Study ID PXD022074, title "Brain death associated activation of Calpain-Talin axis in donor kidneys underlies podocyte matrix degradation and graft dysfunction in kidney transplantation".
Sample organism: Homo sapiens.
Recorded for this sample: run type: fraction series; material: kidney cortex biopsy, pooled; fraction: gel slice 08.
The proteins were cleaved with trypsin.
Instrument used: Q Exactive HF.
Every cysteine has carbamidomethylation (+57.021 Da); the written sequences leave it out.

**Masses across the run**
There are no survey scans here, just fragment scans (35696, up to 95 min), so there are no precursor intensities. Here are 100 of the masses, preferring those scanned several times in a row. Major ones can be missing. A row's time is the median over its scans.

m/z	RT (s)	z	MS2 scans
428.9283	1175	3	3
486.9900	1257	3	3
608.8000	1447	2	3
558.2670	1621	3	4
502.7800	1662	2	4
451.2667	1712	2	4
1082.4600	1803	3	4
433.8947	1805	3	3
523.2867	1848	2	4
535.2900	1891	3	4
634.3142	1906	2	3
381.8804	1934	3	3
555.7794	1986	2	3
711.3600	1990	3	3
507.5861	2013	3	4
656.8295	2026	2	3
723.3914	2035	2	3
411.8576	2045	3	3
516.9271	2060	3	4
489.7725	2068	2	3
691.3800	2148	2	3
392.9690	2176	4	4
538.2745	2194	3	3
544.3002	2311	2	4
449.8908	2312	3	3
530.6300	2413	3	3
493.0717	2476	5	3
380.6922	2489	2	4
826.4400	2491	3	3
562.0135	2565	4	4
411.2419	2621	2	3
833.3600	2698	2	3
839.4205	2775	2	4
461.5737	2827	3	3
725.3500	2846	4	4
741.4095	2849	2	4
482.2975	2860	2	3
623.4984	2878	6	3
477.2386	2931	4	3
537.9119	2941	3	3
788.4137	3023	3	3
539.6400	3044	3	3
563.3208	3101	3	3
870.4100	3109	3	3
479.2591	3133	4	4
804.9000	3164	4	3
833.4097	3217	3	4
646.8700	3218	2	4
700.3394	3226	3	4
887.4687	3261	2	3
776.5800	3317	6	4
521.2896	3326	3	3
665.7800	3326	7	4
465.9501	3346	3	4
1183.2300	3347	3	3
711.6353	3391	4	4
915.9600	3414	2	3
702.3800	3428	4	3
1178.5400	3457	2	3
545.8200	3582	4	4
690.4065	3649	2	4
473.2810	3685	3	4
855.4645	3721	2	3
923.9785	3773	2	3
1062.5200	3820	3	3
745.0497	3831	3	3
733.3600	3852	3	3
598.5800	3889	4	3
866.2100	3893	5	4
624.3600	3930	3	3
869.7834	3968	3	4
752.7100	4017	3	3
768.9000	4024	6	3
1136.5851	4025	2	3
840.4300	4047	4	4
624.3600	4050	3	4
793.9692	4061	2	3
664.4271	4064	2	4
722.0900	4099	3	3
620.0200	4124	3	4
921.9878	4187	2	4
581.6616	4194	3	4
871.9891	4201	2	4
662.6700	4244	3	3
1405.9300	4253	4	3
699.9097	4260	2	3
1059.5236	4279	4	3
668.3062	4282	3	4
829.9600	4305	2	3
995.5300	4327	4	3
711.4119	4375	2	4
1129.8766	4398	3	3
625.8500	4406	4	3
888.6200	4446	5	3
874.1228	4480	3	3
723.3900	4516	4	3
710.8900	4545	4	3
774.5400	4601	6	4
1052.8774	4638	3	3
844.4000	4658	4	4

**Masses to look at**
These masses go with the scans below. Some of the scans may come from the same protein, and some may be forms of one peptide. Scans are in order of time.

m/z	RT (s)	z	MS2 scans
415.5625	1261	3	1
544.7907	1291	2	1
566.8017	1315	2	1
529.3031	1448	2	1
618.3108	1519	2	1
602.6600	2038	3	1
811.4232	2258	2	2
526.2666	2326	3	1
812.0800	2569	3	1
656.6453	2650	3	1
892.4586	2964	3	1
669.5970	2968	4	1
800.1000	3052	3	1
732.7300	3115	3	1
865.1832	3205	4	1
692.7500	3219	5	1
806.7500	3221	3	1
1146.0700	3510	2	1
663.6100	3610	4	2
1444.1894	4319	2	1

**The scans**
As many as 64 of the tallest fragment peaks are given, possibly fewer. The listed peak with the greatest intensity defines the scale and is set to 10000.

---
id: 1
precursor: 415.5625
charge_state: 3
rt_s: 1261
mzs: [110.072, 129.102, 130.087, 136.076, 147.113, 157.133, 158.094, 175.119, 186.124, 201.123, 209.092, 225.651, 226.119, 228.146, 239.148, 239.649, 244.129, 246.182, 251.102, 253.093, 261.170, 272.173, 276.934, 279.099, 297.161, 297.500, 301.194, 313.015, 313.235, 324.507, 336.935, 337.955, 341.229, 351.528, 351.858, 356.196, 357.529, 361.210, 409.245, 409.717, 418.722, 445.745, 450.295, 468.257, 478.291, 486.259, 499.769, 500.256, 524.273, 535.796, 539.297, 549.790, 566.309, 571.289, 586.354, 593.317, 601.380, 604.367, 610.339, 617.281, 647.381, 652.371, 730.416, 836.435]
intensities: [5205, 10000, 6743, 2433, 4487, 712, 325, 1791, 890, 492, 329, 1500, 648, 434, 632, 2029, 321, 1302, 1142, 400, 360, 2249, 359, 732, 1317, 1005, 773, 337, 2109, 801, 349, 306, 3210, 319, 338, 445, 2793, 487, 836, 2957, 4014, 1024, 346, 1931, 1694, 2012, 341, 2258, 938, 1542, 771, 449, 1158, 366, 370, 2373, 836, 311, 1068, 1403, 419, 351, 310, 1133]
Interpretation: RAIHDKDYVK, 0.99
Source protein: Alpha-aminoadipic semialdehyde synthase, mitochondrial (AASS, Q9UDR5)
Annotated peaks: {"110.072": "immonium H", "129.102": "y_1-18", "130.087": "y_1-17", "136.076": "immonium Y", "147.113": "y_1", "228.146": "b_2", "239.649": "b_4^2", "244.129": "int. DK", "246.182": "y_2", "251.102": "int. DY-28", "253.093": "int. HD", "279.099": "int. DY", "297.161": "b_5^2", "313.235": "a_3", "341.229": "b_3", "361.210": "b_6^2", "409.245": "y_3", "409.717": "b_7-18^2", "418.722": "b_7^2", "450.295": "a_4", "478.291": "b_4", "500.256": "b_8^2", "524.273": "y_4", "549.790": "b_9^2", "593.317": "b_5", "652.371": "y_5", "836.435": "b_7"}

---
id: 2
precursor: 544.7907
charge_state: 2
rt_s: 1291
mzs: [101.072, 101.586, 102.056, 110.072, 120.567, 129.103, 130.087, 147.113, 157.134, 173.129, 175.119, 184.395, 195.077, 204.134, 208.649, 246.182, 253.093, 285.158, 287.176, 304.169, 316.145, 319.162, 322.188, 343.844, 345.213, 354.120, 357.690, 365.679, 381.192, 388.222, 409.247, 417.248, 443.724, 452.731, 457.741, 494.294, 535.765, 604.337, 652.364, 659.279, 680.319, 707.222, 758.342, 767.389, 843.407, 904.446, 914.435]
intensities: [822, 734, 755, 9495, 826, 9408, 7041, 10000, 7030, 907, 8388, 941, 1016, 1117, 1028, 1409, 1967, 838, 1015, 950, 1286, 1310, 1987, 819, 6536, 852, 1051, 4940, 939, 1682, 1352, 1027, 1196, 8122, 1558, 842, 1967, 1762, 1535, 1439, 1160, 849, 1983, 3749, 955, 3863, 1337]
Compared with scan 1, this peptide measures about 156.10 Da lighter. Shared peaks include that scan's y_1, y_2, y_3 and y_5. Shifted by that mass: scan 1's b_4 to 322.188 (b_3 here).
Interpretation: AIHDKDYVK, 0.99
Source protein: Alpha-aminoadipic semialdehyde synthase, mitochondrial (AASS, Q9UDR5)
Annotated peaks: {"110.072": "immonium H", "129.103": "y_1-18", "130.087": "y_1-17", "147.113": "y_1", "157.134": "a_2", "246.182": "y_2", "253.093": "int. HD", "322.188": "b_3", "381.192": "int. HDK", "409.247": "y_3", "443.724": "y_7-18^2", "452.731": "y_7^2", "652.364": "y_5", "767.389": "y_6", "843.407": "b_7", "904.446": "y_7"}

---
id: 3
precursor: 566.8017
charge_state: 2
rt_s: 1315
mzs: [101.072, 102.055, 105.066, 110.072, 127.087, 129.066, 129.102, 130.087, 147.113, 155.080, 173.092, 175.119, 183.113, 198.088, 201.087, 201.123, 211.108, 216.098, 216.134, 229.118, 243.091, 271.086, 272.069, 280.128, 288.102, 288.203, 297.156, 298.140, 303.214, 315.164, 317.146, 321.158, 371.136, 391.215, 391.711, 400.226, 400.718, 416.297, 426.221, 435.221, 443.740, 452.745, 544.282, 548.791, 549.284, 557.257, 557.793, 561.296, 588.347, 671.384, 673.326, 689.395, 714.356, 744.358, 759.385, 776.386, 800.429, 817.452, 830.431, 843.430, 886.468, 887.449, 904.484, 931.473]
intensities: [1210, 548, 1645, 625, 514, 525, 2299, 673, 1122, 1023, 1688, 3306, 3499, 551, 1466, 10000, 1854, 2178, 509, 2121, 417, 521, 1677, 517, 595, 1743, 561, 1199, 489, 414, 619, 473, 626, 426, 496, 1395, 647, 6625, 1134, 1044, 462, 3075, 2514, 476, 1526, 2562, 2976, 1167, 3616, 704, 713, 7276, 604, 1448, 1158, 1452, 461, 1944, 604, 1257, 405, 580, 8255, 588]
Interpretation: EVSQTGDLRK, 0.99
Source protein: Alpha-aminoadipic semialdehyde synthase, mitochondrial (AASS, Q9UDR5)
Annotated peaks: {"101.072": "immonium Q", "102.055": "a_1", "129.102": "y_1-18", "130.087": "y_1-17", "147.113": "y_1", "198.088": "int. SQ-18", "201.123": "a_2", "211.108": "b_2-18", "216.098": "int. SQ", "229.118": "b_2", "297.156": "int. VSQ-18", "298.140": "b_3-18", "303.214": "y_2", "315.164": "int. VSQ", "317.146": "int. SQT", "400.226": "y_7-18^2", "400.718": "y_7-17^2", "416.297": "y_3", "443.740": "y_8-18^2", "452.745": "y_8^2", "557.793": "p-18^2", "588.347": "y_5", "671.384": "y_6-18", "689.395": "y_6", "800.429": "y_7-17", "817.452": "y_7", "886.468": "y_8-18", "904.484": "y_8"}
Apparently also in the isolation window: QCVAEGSPQR [z=2] - y_1 175.119, y_5 544.282, y_6 673.326, y_7 744.358, y_8 843.430

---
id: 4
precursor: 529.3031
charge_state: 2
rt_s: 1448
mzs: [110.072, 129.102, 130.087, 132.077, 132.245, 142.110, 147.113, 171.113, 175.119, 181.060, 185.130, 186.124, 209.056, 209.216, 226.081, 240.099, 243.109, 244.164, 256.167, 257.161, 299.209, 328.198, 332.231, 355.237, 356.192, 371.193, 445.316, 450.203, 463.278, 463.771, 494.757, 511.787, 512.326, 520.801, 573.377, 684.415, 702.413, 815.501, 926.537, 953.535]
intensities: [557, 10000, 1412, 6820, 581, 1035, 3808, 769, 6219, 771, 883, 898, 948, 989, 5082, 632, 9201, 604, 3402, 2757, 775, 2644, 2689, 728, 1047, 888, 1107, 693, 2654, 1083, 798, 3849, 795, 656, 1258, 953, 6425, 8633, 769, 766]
Interpretation: NQIEQLGKK, 0.99
Source protein: Alpha-aminoadipic semialdehyde synthase, mitochondrial (AASS, Q9UDR5)
Annotated peaks: {"129.102": "y_1-18", "130.087": "y_1-17", "147.113": "y_1", "171.113": "int. LG", "186.124": "int. GK", "226.081": "b_2-17", "243.109": "b_2", "299.209": "int. LGK", "328.198": "a_3", "332.231": "y_3", "356.192": "b_3", "371.193": "int. QIE", "445.316": "y_4", "463.278": "y_8-18^2", "463.771": "y_8-17^2", "520.801": "p-17^2", "573.377": "y_5", "684.415": "y_6-18", "702.413": "y_6", "815.501": "y_7", "926.537": "y_8-17"}

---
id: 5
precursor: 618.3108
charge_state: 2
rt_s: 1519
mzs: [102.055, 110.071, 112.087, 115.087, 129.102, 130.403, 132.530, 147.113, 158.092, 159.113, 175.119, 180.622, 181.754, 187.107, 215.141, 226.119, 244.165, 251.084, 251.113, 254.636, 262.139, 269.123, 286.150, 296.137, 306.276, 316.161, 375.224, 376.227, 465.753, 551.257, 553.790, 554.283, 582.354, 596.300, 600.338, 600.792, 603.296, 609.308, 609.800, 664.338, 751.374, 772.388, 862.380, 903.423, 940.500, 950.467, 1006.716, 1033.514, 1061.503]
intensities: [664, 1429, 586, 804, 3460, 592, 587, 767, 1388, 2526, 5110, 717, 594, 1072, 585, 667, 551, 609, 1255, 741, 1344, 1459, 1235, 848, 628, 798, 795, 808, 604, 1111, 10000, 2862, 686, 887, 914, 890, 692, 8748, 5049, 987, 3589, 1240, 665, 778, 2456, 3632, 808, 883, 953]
Interpretation: ERAQSLSMGTR, 0.99
Source protein: Alpha-aminoadipic semialdehyde synthase, mitochondrial (AASS, Q9UDR5)
Annotated peaks: {"102.055": "a_1", "112.087": "immonium R-17", "158.092": "y_1-17", "175.119": "y_1", "269.123": "b_2-17", "286.150": "b_2", "316.161": "y_3-17", "551.257": "y_5", "553.790": "y_10^2", "609.308": "p-18^2", "609.800": "p-17^2", "664.338": "y_6", "751.374": "y_7", "772.388": "b_7", "903.423": "b_8", "950.467": "y_9", "1061.503": "b_10"}

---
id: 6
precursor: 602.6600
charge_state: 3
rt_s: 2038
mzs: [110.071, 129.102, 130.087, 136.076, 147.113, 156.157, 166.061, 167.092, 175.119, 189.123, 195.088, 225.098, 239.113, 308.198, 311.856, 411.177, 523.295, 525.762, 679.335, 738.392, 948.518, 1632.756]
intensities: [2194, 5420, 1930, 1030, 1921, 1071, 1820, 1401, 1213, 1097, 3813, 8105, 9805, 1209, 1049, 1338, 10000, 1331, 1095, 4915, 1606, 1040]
Interpretation: none found

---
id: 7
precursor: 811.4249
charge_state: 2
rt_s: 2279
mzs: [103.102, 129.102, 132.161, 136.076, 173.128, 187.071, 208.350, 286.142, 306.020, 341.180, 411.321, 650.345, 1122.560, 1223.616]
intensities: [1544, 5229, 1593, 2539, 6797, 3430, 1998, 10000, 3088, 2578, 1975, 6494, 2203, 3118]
Interpretation: DAVITSNGTLPDKYK, 0.90
Source protein: Alpha-aminoadipic semialdehyde synthase, mitochondrial (AASS, Q9UDR5)
Annotated peaks: {"129.102": "y_1-18", "136.076": "immonium Y", "187.071": "b_2", "286.142": "b_3", "341.180": "int. PDK", "650.345": "y_5", "1122.560": "y_10", "1223.616": "y_11"}

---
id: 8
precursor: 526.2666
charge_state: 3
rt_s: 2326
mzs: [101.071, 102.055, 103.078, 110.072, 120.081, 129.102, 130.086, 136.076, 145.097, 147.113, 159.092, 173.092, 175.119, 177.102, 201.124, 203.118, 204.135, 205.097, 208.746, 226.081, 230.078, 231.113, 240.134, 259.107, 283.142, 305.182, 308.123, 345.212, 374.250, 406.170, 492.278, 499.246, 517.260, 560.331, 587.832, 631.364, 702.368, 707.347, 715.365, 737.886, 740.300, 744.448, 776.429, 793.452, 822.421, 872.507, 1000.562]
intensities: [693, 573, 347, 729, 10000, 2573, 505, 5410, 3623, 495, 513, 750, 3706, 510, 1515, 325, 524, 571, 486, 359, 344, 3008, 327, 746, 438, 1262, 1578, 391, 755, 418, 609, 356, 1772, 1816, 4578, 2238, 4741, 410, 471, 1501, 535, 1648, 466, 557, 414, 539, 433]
Interpretation: FGNEEQQLAWAKR, 0.99
Source protein: Isoform 2 of Epidermal growth factor receptor substrate 15-like 1 (EPS15L1, Q9UBC2-2)
Annotated peaks: {"101.071": "immonium Q", "102.055": "immonium E", "120.081": "immonium F", "159.092": "immonium W", "175.119": "y_1", "177.102": "a_2", "205.097": "b_2", "374.250": "y_3", "492.278": "y_8-17^2", "499.246": "int. EQQL", "560.331": "y_4", "631.364": "y_5", "715.365": "y_12^2", "744.448": "y_6", "872.507": "y_7", "1000.562": "y_8"}

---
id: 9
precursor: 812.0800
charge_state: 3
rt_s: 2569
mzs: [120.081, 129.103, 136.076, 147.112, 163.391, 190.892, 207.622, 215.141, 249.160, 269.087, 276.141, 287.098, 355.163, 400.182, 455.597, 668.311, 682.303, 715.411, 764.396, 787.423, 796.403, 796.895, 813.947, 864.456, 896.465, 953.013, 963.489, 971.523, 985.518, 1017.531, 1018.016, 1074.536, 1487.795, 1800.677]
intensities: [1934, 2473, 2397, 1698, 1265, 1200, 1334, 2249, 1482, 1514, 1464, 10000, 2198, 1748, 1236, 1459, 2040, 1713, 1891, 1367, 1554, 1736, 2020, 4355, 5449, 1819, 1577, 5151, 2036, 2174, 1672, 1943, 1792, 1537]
Interpretation: DGNIEITVGSDM[+15.9949]KNQIEQLGKK at M+1, 0.90
Source protein: Alpha-aminoadipic semialdehyde synthase, mitochondrial (AASS, Q9UDR5)
Annotated peaks: {"129.103": "y_1-18", "147.112": "y_1", "269.087": "b_3-18", "287.098": "b_3", "400.182": "b_4", "796.403": "y_14^2", "896.465": "y_16^2", "953.013": "y_17^2", "1017.531": "y_18^2"}

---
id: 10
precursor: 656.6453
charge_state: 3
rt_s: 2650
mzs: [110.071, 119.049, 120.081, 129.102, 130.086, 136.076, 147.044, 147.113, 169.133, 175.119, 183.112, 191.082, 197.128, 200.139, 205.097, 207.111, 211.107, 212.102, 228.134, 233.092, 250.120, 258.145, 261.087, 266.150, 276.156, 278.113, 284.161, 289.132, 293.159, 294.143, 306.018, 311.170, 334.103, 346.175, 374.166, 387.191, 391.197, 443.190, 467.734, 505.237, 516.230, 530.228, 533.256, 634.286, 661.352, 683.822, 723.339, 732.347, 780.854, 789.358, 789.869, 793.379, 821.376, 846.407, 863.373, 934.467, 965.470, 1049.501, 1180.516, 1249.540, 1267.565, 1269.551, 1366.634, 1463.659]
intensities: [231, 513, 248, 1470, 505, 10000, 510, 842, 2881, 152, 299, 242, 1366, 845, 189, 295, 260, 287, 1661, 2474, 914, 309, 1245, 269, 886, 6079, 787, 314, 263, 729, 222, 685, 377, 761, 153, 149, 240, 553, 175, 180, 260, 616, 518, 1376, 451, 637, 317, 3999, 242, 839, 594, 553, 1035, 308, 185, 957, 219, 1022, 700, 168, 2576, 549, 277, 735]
Interpretation: YNINPVSMDICKQEEK, 0.99
Source protein: Alpha-aminoadipic semialdehyde synthase, mitochondrial (AASS, Q9UDR5)
Annotated peaks: {"129.102": "y_1-18", "130.086": "y_1-17", "136.076": "immonium Y", "147.113": "y_1", "169.133": "int. PV-28", "197.128": "int. PV", "200.139": "int. NI-28", "212.102": "int. NP", "228.134": "int. NI", "250.120": "a_2", "258.145": "y_2-18", "261.087": "b_2-17", "266.150": "int. PVS-18", "276.156": "y_2", "278.113": "b_2", "284.161": "int. PVS", "289.132": "int. CK", "311.170": "int. NPV", "387.191": "y_3-18", "391.197": "b_3", "467.734": "y_7^2", "505.237": "b_4", "516.230": "y_4-17", "530.228": "int. PVSMD", "533.256": "y_4", "634.286": "y_10^2", "661.352": "y_5", "683.822": "y_11^2", "723.339": "y_12-18^2", "732.347": "y_12^2", "780.854": "y_13-17^2", "821.376": "y_6", "934.467": "y_7", "1049.501": "y_8", "1267.565": "y_10", "1366.634": "y_11"}

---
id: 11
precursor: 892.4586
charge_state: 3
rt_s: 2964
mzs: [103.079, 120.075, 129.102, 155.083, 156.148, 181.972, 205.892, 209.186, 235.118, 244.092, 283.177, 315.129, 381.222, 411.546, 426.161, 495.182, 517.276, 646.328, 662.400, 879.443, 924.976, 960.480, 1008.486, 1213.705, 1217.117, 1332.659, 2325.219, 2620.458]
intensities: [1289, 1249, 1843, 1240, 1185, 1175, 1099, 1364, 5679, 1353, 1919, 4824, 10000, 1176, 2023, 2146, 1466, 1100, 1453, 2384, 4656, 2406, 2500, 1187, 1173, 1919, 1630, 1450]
Interpretation: QDAQSLLAPGKFSPAGVEGCPALPHK, 0.90
Source protein: Alpha-aminoadipic semialdehyde synthase, mitochondrial (AASS, Q9UDR5)
Annotated peaks: {"129.102": "y_1-18", "155.083": "int. PG", "235.118": "int. PH", "244.092": "b_2", "283.177": "y_5^2", "315.129": "b_3", "381.222": "y_3", "426.161": "b_4-17", "517.276": "int. PGKFS", "662.400": "y_6", "879.443": "y_8", "924.976": "y_18^2", "960.480": "y_19^2", "1008.486": "y_9", "1332.659": "y_13"}

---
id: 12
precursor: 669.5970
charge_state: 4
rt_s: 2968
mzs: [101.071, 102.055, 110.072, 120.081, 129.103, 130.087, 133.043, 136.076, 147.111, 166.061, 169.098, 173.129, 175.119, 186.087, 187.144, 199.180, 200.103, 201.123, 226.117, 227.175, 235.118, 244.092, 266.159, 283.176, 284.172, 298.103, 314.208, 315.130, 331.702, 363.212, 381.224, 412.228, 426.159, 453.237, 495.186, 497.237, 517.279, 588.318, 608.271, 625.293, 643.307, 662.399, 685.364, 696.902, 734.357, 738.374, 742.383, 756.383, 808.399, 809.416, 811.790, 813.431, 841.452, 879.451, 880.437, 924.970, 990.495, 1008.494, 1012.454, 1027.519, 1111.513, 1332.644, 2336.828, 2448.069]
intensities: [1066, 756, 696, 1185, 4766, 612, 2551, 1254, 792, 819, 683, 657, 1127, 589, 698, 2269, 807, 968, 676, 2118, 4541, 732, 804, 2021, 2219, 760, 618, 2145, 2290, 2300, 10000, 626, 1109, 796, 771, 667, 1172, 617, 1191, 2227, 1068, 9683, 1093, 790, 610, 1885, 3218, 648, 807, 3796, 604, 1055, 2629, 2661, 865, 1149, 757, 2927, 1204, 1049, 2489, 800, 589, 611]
The same neutral mass as scan 11, at another charge and at about the same time. Recurring here: that scan's b_2, b_3, y_3, y_5^2, y_6, y_8, y_9 and y_18^2.
Interpretation: QDAQSLLAPGKFSPAGVEGCPALPHK, 0.90
Source protein: Alpha-aminoadipic semialdehyde synthase, mitochondrial (AASS, Q9UDR5)
Annotated peaks: {"101.071": "a_1", "102.055": "immonium E", "110.072": "immonium H", "120.081": "immonium F", "129.103": "y_1-18", "130.087": "y_1-17", "133.043": "immonium C(cam)", "147.111": "y_1", "169.098": "int. AP", "173.129": "int. SL-28", "199.180": "int. LL-28", "200.103": "int. AQ", "201.123": "int. SL", "226.117": "int. APG", "227.175": "int. LL", "235.118": "int. PH", "244.092": "b_2", "266.159": "y_2-18", "283.176": "y_5^2", "284.172": "y_2", "298.103": "b_3-17", "314.208": "int. SLL", "315.130": "b_3", "331.702": "y_6^2", "363.212": "y_3-18", "381.224": "y_3", "426.159": "b_4-17", "517.279": "int. PGKFS", "625.293": "b_6-18", "643.307": "b_6", "662.399": "y_6", "738.374": "b_7-18", "756.383": "b_7", "809.416": "b_8-18", "879.451": "y_8", "924.970": "y_18^2", "990.495": "y_9-18", "1008.494": "y_9"}

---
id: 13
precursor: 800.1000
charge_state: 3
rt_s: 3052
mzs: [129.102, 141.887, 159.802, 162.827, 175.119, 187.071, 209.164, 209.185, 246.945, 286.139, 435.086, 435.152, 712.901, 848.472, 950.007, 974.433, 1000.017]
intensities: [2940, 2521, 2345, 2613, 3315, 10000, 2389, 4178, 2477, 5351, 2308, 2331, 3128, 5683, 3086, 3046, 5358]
Interpretation: DAVITSN[+0.9840]GTLPDKYKYIQTLR at M+1, 0.85
Source protein: Alpha-aminoadipic semialdehyde synthase, mitochondrial (AASS, Q9UDR5)
Annotated peaks: {"175.119": "y_1", "187.071": "b_2", "286.139": "b_3", "712.901": "y_11^2", "848.472": "y_14^2", "1000.017": "y_17^2"}

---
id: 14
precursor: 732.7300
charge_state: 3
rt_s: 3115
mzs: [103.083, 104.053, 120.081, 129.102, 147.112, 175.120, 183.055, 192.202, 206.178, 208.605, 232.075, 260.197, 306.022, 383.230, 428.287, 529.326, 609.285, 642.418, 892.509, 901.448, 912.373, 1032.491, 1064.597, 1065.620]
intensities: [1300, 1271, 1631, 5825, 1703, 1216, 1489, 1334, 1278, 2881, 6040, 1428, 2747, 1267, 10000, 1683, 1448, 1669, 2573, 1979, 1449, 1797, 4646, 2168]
Interpretation: ACITNKVNMVTASYITPALK at M+1, 0.99
Source protein: Alpha-aminoadipic semialdehyde synthase, mitochondrial (AASS, Q9UDR5)
Annotated peaks: {"104.053": "immonium M", "129.102": "y_1-18", "147.112": "y_1", "232.075": "b_2", "260.197": "y_2", "383.230": "int. ITPA", "428.287": "y_4", "529.326": "y_5", "642.418": "y_6", "892.509": "y_8", "901.448": "b_8", "1032.491": "b_9", "1064.597": "y_10"}

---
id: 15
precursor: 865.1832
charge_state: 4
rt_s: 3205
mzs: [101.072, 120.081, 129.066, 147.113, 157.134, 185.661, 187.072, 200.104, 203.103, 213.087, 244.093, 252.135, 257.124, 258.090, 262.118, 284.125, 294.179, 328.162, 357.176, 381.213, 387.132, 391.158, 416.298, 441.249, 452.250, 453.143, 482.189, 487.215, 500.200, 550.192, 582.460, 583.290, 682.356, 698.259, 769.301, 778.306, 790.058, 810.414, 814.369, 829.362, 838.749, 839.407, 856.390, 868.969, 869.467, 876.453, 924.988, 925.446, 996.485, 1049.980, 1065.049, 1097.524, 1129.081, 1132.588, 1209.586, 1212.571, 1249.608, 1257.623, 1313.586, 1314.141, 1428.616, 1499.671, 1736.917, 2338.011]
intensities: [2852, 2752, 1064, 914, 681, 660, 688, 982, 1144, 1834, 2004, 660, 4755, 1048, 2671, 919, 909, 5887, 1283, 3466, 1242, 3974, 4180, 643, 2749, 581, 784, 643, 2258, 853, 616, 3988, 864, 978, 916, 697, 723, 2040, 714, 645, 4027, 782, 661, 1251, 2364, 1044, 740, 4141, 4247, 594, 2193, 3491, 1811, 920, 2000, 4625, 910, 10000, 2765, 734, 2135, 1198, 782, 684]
Interpretation: GAQAIFNELPCEYVEPHELKEVSQTGDLRK, 0.90
Source protein: Alpha-aminoadipic semialdehyde synthase, mitochondrial (AASS, Q9UDR5)
Annotated peaks: {"101.072": "a_2", "120.081": "immonium F", "129.066": "b_2", "147.113": "y_1", "257.124": "b_3", "328.162": "b_4", "357.176": "int. NEL", "387.132": "int. PCE", "416.298": "y_3", "441.249": "b_5", "453.143": "int. CEY", "778.306": "int. PCEYVE", "814.369": "b_8-17", "838.749": "y_21^3", "868.969": "y_15^2", "869.467": "y_15^2 13C", "876.453": "y_22^3", "924.988": "y_16-17^2", "1129.081": "y_19^2", "1132.588": "y_10", "1257.623": "y_21^2", "1313.586": "b_12-17", "1314.141": "y_22^2", "1736.917": "y_15"}

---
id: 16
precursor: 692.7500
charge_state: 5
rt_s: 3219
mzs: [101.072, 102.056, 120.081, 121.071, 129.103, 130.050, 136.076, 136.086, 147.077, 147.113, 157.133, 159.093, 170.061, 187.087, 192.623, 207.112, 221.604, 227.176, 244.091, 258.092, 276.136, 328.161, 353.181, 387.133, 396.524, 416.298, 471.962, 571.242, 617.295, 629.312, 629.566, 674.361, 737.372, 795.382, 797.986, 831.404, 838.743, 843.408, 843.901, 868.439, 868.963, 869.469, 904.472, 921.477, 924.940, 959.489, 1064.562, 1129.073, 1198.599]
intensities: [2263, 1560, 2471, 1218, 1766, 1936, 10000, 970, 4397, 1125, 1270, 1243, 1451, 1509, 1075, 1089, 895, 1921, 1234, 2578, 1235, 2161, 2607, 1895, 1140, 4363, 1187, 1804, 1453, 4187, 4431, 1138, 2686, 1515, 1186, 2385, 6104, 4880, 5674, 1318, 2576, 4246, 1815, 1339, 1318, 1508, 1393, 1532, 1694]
Interpretation: GAQAIFNELPCEYVEPHELKEVSQTGDLRK at M+2, 0.85
Source protein: Alpha-aminoadipic semialdehyde synthase, mitochondrial (AASS, Q9UDR5)
Annotated peaks: {"101.072": "a_2", "102.056": "immonium E", "120.081": "immonium F", "129.103": "y_1-18", "136.076": "immonium Y", "147.113": "y_1", "328.161": "b_4", "387.133": "int. PCE", "416.298": "y_3", "831.404": "b_8", "838.743": "y_21^3", "868.963": "y_15^2", "869.469": "y_15^2 13C", "904.472": "y_8", "1064.562": "y_18^2", "1129.073": "y_19^2"}

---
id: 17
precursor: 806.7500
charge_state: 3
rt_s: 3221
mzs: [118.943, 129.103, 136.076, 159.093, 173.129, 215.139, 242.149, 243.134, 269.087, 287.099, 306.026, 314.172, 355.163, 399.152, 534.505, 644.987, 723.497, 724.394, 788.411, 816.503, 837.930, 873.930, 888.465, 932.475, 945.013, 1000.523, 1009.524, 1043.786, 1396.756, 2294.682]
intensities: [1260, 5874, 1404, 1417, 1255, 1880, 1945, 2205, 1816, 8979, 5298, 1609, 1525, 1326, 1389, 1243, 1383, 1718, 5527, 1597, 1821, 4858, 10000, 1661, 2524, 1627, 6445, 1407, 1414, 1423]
Interpretation: DGNIEITVGSDMKNQIEQLGKK at M+1, 0.90
Source protein: Alpha-aminoadipic semialdehyde synthase, mitochondrial (AASS, Q9UDR5)
Annotated peaks: {"129.103": "y_1-18", "215.139": "int. IT", "242.149": "int. QI", "243.134": "int. IE", "269.087": "b_3-18", "287.099": "b_3", "788.411": "y_14^2", "837.930": "y_15^2", "888.465": "y_16^2", "945.013": "y_17^2", "1000.523": "y_18-18^2", "1009.524": "y_18^2"}

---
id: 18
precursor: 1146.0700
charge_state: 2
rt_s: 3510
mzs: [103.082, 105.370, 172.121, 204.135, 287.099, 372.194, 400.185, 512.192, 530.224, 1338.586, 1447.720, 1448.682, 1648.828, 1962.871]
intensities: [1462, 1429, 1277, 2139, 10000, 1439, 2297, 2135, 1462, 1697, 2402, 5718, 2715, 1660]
Interpretation: DGNIEITVGSDMKN[+0.9840]QIEQLGK at M+1, 0.50; else DGNIEITVGSDMKNQIEQLGK at M+2, 0.15; else DGNIEITVGSDMKNQ[+0.9840]IEQLGK at M+1, 0.10; else DGNIEITVGSDMKNQIEQ[+0.9840]LGK at M+1, 0.10
Source protein: Alpha-aminoadipic semialdehyde synthase, mitochondrial (AASS, Q9UDR5)
Annotated peaks for the leading candidate: {"204.135": "y_2", "287.099": "b_3", "400.185": "b_4", "512.192": "b_5-17", "1648.828": "y_15"}

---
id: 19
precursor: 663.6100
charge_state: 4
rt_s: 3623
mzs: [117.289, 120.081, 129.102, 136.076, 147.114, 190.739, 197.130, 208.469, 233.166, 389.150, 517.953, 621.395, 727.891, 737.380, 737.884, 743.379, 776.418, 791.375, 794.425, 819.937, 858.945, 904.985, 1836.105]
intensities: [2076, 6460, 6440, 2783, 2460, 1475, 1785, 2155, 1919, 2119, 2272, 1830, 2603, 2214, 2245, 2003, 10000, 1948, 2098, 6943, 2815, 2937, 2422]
Interpretation: QLLCDLVGISPSSEHDVLKEAVLK at M+1, 0.90
Source protein: Alpha-aminoadipic semialdehyde synthase, mitochondrial (AASS, Q9UDR5)
Annotated peaks: {"129.102": "y_1-18", "147.114": "y_1", "389.150": "int. LCD", "517.953": "y_14^3", "727.891": "y_13^2", "743.379": "b_6", "776.418": "y_14^2", "819.937": "y_15^2", "904.985": "y_17^2"}

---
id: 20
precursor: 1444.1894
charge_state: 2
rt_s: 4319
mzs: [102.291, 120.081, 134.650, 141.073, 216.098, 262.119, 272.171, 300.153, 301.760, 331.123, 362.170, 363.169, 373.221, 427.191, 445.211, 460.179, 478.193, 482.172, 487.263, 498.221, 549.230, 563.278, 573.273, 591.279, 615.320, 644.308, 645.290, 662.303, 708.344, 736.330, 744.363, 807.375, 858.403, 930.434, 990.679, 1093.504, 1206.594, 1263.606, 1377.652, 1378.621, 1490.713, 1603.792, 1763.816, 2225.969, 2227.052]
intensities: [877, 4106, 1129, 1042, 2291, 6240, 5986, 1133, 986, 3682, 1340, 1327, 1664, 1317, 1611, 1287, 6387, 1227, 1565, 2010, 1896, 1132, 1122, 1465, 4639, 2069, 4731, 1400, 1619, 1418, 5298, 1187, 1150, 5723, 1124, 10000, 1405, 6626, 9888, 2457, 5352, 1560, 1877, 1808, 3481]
Interpretation: FNTDIAPYTTCLINGIYWEQNTPR, 0.99
Source protein: Alpha-aminoadipic semialdehyde synthase, mitochondrial (AASS, Q9UDR5)
Annotated peaks: {"120.081": "immonium F", "216.098": "int. NT", "262.119": "b_2", "272.171": "y_2", "300.153": "int. DIA", "331.123": "int. NTD", "362.170": "int. PYT", "363.169": "b_3", "373.221": "y_3", "460.179": "b_4-18", "478.193": "b_4", "487.263": "y_4", "563.278": "a_5", "573.273": "b_5-18", "591.279": "b_5", "615.320": "y_5", "644.308": "b_6-18", "645.290": "b_6-17", "662.303": "b_6", "736.330": "int. PYTTCL", "744.363": "y_6", "930.434": "y_7", "1093.504": "y_8", "1206.594": "y_9", "1263.606": "y_10", "1377.652": "y_11", "1490.713": "y_12"}

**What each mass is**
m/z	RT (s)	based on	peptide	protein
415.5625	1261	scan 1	RAIHDKDYVK	AASS
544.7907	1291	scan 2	AIHDKDYVK	AASS
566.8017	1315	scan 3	EVSQTGDLRK	AASS
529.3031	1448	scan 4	NQIEQLGKK	AASS
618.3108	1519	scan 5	ERAQSLSMGTR	AASS
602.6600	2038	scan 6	unassigned	-
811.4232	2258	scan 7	DAVITSNGTLPDKYK	AASS
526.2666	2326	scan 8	FGNEEQQLAWAKR	EPS15L1
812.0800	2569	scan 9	DGNIEITVGSDM[+15.9949]KNQIEQLGKK at M+1	AASS
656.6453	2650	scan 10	YNINPVSMDICKQEEK	AASS
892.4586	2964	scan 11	QDAQSLLAPGKFSPAGVEGCPALPHK	AASS
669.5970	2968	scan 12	QDAQSLLAPGKFSPAGVEGCPALPHK	AASS
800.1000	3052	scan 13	DAVITSN[+0.9840]GTLPDKYKYIQTLR at M+1	AASS
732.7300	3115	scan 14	ACITNKVNMVTASYITPALK at M+1	AASS
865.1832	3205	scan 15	GAQAIFNELPCEYVEPHELKEVSQTGDLRK	AASS
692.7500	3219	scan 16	GAQAIFNELPCEYVEPHELKEVSQTGDLRK at M+2	AASS
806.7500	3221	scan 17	DGNIEITVGSDMKNQIEQLGKK at M+1	AASS
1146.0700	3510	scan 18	DGNIEITVGSDMKN[+0.9840]QIEQLGK at M+1 (uncertain)	AASS
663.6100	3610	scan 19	QLLCDLVGISPSSEHDVLKEAVLK at M+1	AASS
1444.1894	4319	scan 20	FNTDIAPYTTCLINGIYWEQNTPR	AASS

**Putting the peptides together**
- Scans 1, 2, 3, 4, 5, 7, 9, 10, 11, 12, 13, 14, 15, 16, 17, 18, 19 and 20: 15 peptides of Alpha-aminoadipic semialdehyde synthase, mitochondrial (AASS, Q9UDR5). These scans cover residues 65-74, 230-259, 295-318, 323-348, 446-466, 470-480, 502-539, 565-584 and 762-785 of its 926 residues.